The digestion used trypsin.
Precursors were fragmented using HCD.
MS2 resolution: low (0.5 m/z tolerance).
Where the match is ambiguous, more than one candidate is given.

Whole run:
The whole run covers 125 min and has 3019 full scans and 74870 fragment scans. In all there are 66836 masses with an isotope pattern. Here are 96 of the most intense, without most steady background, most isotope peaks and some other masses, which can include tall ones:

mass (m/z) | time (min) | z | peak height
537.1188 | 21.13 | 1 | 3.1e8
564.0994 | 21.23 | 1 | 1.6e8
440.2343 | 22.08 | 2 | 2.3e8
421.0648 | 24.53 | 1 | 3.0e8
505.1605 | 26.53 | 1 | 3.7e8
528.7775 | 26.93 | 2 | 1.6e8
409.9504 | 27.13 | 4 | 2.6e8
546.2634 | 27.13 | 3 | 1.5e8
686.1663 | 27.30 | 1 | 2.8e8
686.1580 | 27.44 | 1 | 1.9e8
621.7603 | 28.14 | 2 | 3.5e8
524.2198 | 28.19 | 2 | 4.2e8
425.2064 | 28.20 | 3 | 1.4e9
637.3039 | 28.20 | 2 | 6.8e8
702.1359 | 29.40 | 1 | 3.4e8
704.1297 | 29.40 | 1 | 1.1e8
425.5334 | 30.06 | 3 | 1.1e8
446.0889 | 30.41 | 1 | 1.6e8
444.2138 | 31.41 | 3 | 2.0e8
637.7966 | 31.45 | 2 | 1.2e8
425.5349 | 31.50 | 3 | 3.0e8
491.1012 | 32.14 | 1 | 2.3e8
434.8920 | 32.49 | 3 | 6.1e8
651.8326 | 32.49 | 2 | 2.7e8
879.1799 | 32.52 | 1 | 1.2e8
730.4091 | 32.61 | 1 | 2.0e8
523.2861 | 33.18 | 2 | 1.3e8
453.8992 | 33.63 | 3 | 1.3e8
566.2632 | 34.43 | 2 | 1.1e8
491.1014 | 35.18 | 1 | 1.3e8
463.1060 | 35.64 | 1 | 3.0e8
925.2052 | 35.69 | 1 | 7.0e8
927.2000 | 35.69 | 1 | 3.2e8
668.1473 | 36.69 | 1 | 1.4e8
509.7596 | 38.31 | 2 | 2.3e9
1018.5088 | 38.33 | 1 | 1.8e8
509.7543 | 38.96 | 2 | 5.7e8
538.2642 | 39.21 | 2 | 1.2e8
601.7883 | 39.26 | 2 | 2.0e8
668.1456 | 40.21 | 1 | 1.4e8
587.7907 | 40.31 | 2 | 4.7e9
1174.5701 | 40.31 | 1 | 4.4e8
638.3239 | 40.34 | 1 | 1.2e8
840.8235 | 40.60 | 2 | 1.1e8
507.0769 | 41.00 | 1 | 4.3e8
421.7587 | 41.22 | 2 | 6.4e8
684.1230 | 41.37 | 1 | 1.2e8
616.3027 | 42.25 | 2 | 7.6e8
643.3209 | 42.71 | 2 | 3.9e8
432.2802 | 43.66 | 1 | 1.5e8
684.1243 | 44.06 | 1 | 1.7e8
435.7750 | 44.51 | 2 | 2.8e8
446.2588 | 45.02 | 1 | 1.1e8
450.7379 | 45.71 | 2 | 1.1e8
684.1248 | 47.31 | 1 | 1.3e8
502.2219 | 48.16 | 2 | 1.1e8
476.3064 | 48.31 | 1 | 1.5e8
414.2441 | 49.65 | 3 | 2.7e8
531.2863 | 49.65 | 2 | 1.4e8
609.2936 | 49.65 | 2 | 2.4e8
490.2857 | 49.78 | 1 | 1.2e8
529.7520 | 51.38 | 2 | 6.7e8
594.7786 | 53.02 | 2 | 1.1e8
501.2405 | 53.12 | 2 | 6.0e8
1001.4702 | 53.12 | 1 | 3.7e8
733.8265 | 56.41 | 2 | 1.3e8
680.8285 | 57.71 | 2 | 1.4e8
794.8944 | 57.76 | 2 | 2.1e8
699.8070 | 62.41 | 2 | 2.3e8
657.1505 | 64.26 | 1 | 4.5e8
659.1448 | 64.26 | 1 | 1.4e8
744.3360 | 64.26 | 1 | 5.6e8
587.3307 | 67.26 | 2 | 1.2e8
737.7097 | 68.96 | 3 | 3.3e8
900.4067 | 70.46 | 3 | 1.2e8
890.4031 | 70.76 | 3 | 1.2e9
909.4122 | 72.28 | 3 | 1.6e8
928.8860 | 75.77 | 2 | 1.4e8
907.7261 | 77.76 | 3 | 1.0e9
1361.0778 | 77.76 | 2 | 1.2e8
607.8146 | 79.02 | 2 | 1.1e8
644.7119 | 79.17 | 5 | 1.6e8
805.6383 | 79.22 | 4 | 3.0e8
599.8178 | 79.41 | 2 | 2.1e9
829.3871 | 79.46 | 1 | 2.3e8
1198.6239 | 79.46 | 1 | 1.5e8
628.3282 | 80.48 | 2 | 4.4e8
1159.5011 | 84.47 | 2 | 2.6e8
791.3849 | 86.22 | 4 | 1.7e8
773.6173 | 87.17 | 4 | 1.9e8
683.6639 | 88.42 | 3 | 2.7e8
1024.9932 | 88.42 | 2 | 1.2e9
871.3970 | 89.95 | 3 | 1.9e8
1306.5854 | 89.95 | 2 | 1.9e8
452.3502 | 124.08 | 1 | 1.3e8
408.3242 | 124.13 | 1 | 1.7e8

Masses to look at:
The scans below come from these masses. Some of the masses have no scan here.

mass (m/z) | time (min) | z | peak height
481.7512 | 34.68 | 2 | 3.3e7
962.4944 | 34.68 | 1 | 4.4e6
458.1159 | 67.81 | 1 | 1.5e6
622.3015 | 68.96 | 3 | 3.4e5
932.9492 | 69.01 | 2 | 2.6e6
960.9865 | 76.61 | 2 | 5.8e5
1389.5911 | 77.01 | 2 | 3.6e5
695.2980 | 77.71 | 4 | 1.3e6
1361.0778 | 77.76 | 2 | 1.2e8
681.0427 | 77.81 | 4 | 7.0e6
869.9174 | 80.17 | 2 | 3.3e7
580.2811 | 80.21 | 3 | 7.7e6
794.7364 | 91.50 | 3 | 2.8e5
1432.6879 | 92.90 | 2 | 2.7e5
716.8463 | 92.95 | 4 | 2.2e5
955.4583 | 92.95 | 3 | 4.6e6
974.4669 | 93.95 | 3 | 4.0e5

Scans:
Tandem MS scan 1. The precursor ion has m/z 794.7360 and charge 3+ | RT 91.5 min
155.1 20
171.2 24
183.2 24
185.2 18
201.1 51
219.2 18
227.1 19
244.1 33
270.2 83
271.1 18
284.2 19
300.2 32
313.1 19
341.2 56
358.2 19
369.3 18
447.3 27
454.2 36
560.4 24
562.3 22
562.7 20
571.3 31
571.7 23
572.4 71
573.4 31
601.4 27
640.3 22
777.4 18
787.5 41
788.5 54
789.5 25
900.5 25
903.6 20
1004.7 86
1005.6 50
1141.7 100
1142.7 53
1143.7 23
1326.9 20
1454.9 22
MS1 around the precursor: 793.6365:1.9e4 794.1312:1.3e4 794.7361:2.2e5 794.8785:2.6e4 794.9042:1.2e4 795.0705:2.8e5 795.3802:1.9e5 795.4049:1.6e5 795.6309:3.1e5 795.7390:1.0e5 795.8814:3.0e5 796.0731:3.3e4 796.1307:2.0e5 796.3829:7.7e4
Proposed sequence: LDPGDALFVEAIHTDTDNLGIR (confidence 0.90)
Ion assignments:
572.4 y5
788.5 y7 +TD
903.6 y8 +D
1004.7 y9 +T
1141.7 y10 +H
571.3 y10^2
1454.9 y13 +EAI
777.4 y14^2 +V
270.2 y2-H2O
201.1 a2
900.5 a9
573.4 y5 M+1
789.5 y7 M+1
1005.6 y9 M+1
1142.7 y10 M+1

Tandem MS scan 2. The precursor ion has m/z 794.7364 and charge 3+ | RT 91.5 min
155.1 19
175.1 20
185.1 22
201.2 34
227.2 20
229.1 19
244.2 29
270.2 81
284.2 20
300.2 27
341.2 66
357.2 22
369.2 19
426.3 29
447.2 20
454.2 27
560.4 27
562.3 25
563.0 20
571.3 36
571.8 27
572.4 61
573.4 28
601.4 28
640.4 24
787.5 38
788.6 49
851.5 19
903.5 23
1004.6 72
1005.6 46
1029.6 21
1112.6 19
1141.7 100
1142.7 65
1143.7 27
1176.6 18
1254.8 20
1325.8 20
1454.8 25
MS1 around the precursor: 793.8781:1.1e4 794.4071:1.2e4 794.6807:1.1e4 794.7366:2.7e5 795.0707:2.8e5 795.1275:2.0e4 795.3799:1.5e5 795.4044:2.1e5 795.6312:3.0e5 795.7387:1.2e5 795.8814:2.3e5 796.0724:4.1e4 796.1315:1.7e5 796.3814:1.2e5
Same precursor as scan 1 and at about the same time. Recurring here: that scan's y5, y7, y8, y9, y10, y10^2 and y13.
Proposed sequence: LDPGDALFVEAIHTDTDNLGIR (confidence 0.90)
Ion assignments:
175.1 y1 +R
572.4 y5
788.6 y7 +TD
903.5 y8 +D
1004.6 y9 +T
1141.7 y10 +H
571.3 y10^2
1254.8 y11 +I
1325.8 y12 +A
1454.8 y13 +E
229.1 b2 +LD
201.2 a2
573.4 y5 M+1
1005.6 y9 M+1
1142.7 y10 M+1

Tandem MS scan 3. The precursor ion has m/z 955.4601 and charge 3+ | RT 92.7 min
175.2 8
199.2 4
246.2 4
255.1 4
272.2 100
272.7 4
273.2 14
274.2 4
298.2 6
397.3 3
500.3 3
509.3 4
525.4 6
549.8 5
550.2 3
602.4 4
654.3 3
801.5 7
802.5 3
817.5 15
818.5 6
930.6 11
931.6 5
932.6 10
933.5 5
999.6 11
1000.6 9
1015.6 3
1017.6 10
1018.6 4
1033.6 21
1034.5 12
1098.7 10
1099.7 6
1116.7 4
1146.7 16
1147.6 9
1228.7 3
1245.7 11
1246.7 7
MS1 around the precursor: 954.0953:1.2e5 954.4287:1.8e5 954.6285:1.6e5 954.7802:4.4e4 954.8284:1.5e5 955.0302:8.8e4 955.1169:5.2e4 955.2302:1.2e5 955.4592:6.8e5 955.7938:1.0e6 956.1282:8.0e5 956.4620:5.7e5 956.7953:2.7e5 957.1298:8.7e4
Proposed sequence: TPVVQEFESVELSC[+57.0215]IITDSQTNDPR (confidence 0.99)
Ion assignments:
175.2 y1 +R
272.2 y2 +P
602.4 y5 +TND
817.5 y7 +SQ
932.6 y8 +D
1033.6 y9 +T
1146.7 y10 +I
199.2 b2 +TP
298.2 b3 +V
397.3 b4 +V
525.4 b5 +Q
654.3 b6 +E
801.5 b7 +F
930.6 b8 +E
1017.6 b9 +S
1116.7 b10 +V
1245.7 b11 +E
999.6 b9-H2O
1098.7 b10-H2O
1228.7 b11-NH3
802.5 b7 M+1
818.5 y7 M+1
931.6 b8 M+1
933.5 y8 M+1
1018.6 b9 M+1
1034.5 y9 M+1
1147.6 y10 M+1
1246.7 b11 M+1

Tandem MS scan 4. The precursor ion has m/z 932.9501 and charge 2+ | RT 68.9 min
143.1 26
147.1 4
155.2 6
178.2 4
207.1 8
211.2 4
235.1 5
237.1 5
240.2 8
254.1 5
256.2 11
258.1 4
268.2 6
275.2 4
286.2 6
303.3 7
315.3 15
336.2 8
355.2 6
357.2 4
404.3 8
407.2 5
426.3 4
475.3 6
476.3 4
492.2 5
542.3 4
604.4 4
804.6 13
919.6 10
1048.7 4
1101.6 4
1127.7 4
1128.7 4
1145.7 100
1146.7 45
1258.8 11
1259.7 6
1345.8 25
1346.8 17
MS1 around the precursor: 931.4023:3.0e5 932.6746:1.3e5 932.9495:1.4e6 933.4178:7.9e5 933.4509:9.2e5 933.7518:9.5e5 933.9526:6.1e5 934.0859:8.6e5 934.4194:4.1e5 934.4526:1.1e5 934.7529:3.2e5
Proposed sequence: AYDGLSLPEDAETVTAGR (confidence 0.99)
Ion assignments:
303.3 y3 +AGR
404.3 y4 +T
604.4 y6 +TV
804.6 y8 +AE
919.6 y9 +D
1048.7 y10 +E
1145.7 y11 +P
1258.8 y12 +L
1345.8 y13 +S
235.1 b2 +AY
407.2 b4 +DG
286.2 y3-NH3
1127.7 y11-H2O
207.1 a2
1146.7 y11 M+1
1259.7 y12 M+1
1346.8 y13 M+1

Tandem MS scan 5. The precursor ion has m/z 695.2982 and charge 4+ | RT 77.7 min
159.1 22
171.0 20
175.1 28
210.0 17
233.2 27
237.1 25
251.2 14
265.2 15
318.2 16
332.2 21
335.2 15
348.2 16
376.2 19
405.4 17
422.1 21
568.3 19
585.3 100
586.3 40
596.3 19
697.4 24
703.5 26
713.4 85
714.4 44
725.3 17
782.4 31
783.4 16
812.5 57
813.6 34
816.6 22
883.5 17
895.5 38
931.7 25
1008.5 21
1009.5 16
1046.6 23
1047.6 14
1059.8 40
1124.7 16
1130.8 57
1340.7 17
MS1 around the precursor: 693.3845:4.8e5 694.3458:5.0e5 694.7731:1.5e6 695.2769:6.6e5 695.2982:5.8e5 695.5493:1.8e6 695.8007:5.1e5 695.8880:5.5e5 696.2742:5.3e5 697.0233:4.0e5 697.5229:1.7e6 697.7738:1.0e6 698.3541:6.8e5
Proposed sequence: [+57.0215]-GNDDHWIIDTDYETYAVQYSC[+57.0215]R (confidence 0.40) or GNDDH[+57.0215]WIIDTDYETYAVQYSC[+57.0215]R (confidence 0.25) or GND[+57.0215]DHWIIDTDYETYAVQYSC[+57.0215]R (confidence 0.05) or GNDD[+57.0215]HWIIDTDYETYAVQYSC[+57.0215]R (confidence 0.05) or other (confidence 0.25)
Ion assignments for the first candidate:
175.1 y1 +R
335.2 y2 +C[+57.0215]
422.1 y3 +S
585.3 y4 +Y
713.4 y5 +Q
812.5 y6 +V
883.5 y7 +A
1046.6 y8 +Y
596.3 b5
782.4 b6 +W
895.5 b7 +I
1008.5 b8 +I
816.6 b13^2
318.2 y2-NH3
568.3 y4-NH3 or a5
159.1 imm W
586.3 y4 M+1
714.4 y5 M+1
783.4 b6 M+1
813.6 y6 M+1
1009.5 b8 M+1
1047.6 y8 M+1

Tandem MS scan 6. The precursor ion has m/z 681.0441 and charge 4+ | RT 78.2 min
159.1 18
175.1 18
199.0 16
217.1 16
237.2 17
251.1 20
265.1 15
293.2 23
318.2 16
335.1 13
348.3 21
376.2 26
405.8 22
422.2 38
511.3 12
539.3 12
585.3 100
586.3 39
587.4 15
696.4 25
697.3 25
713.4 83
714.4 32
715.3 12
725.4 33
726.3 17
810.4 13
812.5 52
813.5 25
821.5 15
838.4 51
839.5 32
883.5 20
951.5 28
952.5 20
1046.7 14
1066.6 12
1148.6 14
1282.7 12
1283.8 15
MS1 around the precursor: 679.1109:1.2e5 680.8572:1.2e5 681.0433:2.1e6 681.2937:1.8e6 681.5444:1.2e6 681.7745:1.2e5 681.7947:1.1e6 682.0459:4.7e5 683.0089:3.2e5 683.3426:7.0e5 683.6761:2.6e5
Proposed sequence: GNDDHWIIDTDYETYAVQYSC[+57.0215]R (confidence 0.99)
Ion assignments:
175.1 y1 +R
335.1 y2 +C[+57.0215]
422.2 y3 +S
585.3 y4 +Y
293.2 y4^2
713.4 y5 +Q
812.5 y6 +V
883.5 y7 +A
1046.7 y8 +Y
539.3 b5
725.4 b6 +W
951.5 b8 +II
1066.6 b9 +D
1282.7 b11 +TD
318.2 y2-NH3
696.4 y5-NH3
821.5 b7-NH3
511.3 a5
810.4 a7
838.4 b7 or b14^2
159.1 imm W
586.3 y4 M+1
714.4 y5 M+1
726.3 b6 M+1
813.5 y6 M+1
952.5 b8 M+1

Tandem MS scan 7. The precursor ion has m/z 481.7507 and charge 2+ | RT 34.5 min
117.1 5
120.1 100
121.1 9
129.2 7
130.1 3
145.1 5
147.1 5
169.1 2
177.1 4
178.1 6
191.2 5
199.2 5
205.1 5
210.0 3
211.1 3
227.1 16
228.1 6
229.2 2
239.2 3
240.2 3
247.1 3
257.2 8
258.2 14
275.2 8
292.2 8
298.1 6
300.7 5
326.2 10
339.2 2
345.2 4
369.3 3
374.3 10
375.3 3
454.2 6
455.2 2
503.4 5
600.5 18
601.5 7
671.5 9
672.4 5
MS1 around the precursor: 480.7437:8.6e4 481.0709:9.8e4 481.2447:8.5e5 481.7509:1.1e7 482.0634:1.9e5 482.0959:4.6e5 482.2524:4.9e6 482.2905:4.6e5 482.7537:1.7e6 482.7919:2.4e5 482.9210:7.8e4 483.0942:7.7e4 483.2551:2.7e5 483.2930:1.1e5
Proposed sequence: SGFAPEVQK (confidence 0.99)
Ion assignments:
147.1 y1 +K
275.2 y2 +Q
374.3 y3 +V
503.4 y4 +E
600.5 y5 +P
300.7 y5^2
671.5 y6 +A
145.1 b2 +SG
292.2 b3 +F
129.2 y1-H2O
257.2 y2-H2O
258.2 y2-NH3
345.2 b4-H2O
117.1 a2
120.1 imm F
375.3 y3 M+1
601.5 y5 M+1
672.4 y6 M+1

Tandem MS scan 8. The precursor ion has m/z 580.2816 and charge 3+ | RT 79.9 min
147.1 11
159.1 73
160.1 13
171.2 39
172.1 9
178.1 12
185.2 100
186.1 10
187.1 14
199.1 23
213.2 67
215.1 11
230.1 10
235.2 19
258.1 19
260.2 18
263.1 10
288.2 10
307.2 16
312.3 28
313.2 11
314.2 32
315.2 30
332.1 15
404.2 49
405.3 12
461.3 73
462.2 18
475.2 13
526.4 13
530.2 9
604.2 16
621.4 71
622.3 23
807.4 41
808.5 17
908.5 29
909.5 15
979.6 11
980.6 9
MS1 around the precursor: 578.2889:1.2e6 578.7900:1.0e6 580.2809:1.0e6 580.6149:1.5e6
Proposed sequence: LVVVDFSATWC[+57.0215]GPC[+57.0215]K (confidence 0.99)
Ion assignments:
147.1 y1 +K
307.2 y2 +C[+57.0215]
404.2 y3 +P
461.3 y4 +G
621.4 y5 +C[+57.0215]
807.4 y6 +W
908.5 y7 +T
979.6 y8 +A
213.2 b2 +LV
312.3 b3 +V
526.4 b5 +VD
604.2 y5-NH3
185.2 a2
159.1 imm W
405.3 y3 M+1
462.2 y4 M+1
622.3 y5 M+1
808.5 y6 M+1
909.5 y7 M+1

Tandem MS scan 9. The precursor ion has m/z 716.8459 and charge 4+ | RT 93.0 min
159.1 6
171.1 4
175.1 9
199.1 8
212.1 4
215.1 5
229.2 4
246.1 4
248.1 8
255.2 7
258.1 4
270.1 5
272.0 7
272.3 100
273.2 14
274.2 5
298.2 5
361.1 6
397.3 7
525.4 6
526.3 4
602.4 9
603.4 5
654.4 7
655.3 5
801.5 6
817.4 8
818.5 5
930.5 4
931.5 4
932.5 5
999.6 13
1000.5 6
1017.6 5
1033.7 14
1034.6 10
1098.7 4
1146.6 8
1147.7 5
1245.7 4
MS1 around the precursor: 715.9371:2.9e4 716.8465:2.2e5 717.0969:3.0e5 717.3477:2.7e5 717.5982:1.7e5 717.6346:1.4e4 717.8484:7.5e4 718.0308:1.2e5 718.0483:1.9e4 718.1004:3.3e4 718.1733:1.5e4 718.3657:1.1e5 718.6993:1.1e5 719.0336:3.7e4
The same neutral mass as scan 3, at another charge and at about the same time. Shared peaks include scan 3's b11, y1, y2, y5, y7, y8, y9 and y10.
Proposed sequence: TPVVQEFESVELSC[+57.0215]IITDSQTNDPR (confidence 0.99)
Ion assignments:
175.1 y1 +R
272.3 y2 +P
602.4 y5 +TND
817.4 y7 +SQ
932.5 y8 +D
1033.7 y9 +T
1146.6 y10 +I
199.1 b2 +TP
298.2 b3 +V
397.3 b4 +V
525.4 b5 +Q
654.4 b6 +E
801.5 b7 +F
930.5 b8 +E
1017.6 b9 +S
1245.7 b11 +VE
255.2 y2-NH3
999.6 b9-H2O
1098.7 b10-H2O
818.5 y7 M+1
1034.6 y9 M+1
1147.7 y10 M+1

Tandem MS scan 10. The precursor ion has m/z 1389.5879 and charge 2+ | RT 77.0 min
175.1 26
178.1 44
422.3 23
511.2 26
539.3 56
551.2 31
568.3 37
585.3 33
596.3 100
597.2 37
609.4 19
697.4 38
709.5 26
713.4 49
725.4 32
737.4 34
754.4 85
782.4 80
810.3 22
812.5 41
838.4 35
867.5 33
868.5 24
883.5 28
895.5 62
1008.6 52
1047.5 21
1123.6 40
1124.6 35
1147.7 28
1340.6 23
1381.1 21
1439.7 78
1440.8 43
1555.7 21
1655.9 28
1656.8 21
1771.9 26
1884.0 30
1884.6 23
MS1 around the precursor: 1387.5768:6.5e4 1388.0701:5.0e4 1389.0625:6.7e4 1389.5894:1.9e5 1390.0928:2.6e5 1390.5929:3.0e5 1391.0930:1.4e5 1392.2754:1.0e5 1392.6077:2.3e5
Proposed sequence: GNDDH[+57.0215]WIIDTDYETYAVQYSC[+57.0215]R (confidence 0.45) or GND[+57.0215]DHWIIDTDYETYAVQYSC[+57.0215]R (confidence 0.10) or GNDD[+57.0215]HWIIDTDYETYAVQYSC[+57.0215]R (confidence 0.10) or [+57.0215]-GNDDHWIIDTDYETYAVQYSC[+57.0215]R (confidence 0.05) or other (confidence 0.30)
Ion assignments for the first candidate:
175.1 y1 +R
422.3 y3 +SC[+57.0215]
585.3 y4 +Y
713.4 y5 +Q
812.5 y6 +V
883.5 y7 +A
1147.7 y9 +TY
1439.7 y11 +YE
1655.9 y13 +TD
1884.0 y15 +ID
596.3 b5
782.4 b6 +W
895.5 b7 +I
1008.6 b8 +I
1123.6 b9 +D
754.4 a6
597.2 b5 M+1
1124.6 b9 M+1
1440.8 y11 M+1
1656.8 y13 M+1

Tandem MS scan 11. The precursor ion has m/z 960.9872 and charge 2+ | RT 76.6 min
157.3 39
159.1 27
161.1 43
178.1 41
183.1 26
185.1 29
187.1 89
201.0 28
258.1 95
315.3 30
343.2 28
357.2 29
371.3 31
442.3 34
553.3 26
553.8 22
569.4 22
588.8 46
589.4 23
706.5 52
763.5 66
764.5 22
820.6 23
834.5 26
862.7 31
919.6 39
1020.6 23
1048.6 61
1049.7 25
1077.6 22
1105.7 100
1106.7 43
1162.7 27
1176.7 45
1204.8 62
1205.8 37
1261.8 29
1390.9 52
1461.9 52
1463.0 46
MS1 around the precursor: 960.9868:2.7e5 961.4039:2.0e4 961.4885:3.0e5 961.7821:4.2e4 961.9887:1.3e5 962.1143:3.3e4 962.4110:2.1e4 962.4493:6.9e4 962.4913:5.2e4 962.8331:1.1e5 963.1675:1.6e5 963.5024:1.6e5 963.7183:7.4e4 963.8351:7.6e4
Proposed sequence: VGEAIVHGVGEGVGEALGEAA (confidence 0.99)
Ion assignments:
161.1 y2 +AA
157.3 b2 +VG
357.2 b4 +EA
569.4 b6 +IV
706.5 b7 +H
763.5 b8 +G
862.7 b9 +V
919.6 b10 +G
1048.6 b11 +E
1105.7 b12 +G
1204.8 b13 +V
1261.8 b14 +G
1390.9 b15 +E
1461.9 b16 +A
1020.6 a11
764.5 b8 M+1
1049.7 b11 M+1
1106.7 b12 M+1
1205.8 b13 M+1
1463.0 b16 M+1

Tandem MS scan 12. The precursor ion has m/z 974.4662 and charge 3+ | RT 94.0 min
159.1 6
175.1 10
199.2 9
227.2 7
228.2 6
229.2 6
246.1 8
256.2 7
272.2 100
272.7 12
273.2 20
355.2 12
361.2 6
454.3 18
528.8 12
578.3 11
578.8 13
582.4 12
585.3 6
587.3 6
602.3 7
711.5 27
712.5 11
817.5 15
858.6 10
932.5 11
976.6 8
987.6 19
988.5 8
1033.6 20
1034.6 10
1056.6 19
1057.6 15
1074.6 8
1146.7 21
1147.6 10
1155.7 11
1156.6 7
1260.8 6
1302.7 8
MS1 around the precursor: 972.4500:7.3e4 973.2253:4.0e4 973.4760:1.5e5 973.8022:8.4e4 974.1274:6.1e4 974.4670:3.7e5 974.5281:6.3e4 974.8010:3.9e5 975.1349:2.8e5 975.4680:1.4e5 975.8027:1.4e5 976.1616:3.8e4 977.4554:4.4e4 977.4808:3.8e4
Against scan 3, this peptide measures about 57.02 Da heavier. Shared peaks include that scan's y1, y2, y5, y7, y8, y9 and y10. Moved by the same mass: scan 3's b2 to 256.2, b3 to 355.2, b4 to 454.3, b5 to 582.4, b6 to 711.5.
Proposed sequence: [+57.0215]-TPVVQEFESVELSC[+57.0215]IITDSQTNDPR (confidence 0.90)
Ion assignments:
175.1 y1 +R
272.2 y2 +P
602.3 y5 +TND
817.5 y7 +SQ
932.5 y8 +D
1033.6 y9 +T
1146.7 y10 +I
159.1 b1 +[+57.0215]-T
256.2 b2 +P
355.2 b3 +V
454.3 b4 +V
582.4 b5 +Q
711.5 b6 +E
858.6 b7 +F
987.6 b8 +E
1074.6 b9 +S
587.3 b10^2 +V
1302.7 b11 +E
585.3 y5-NH3
1056.6 b9-H2O
1155.7 b10-H2O
712.5 b6 M+1
988.5 b8 M+1
1034.6 y9 M+1
1057.6 b9-H2O M+1
1147.6 y10 M+1

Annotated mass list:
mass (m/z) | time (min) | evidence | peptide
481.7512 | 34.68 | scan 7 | SGFAPEVQK
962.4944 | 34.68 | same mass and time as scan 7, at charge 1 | SGFAPEVQK
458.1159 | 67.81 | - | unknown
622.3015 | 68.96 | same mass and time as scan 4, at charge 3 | AYDGLSLPEDAETVTAGR
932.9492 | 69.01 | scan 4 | AYDGLSLPEDAETVTAGR
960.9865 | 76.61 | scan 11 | VGEAIVHGVGEGVGEALGEAA
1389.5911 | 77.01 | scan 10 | GNDDH[+57.0215]WIIDTDYETYAVQYSC[+57.0215]R (only a guess)
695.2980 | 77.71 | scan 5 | [+57.0215]-GNDDHWIIDTDYETYAVQYSC[+57.0215]R (only a guess)
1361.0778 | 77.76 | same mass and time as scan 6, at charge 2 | GNDDHWIIDTDYETYAVQYSC[+57.0215]R
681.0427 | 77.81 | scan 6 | GNDDHWIIDTDYETYAVQYSC[+57.0215]R
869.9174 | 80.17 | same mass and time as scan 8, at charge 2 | LVVVDFSATWC[+57.0215]GPC[+57.0215]K
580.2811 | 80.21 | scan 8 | LVVVDFSATWC[+57.0215]GPC[+57.0215]K
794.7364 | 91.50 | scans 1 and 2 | LDPGDALFVEAIHTDTDNLGIR
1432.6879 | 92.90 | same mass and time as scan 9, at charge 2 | TPVVQEFESVELSC[+57.0215]IITDSQTNDPR
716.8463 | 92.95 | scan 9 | TPVVQEFESVELSC[+57.0215]IITDSQTNDPR
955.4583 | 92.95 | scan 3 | TPVVQEFESVELSC[+57.0215]IITDSQTNDPR
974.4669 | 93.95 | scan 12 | [+57.0215]-TPVVQEFESVELSC[+57.0215]IITDSQTNDPR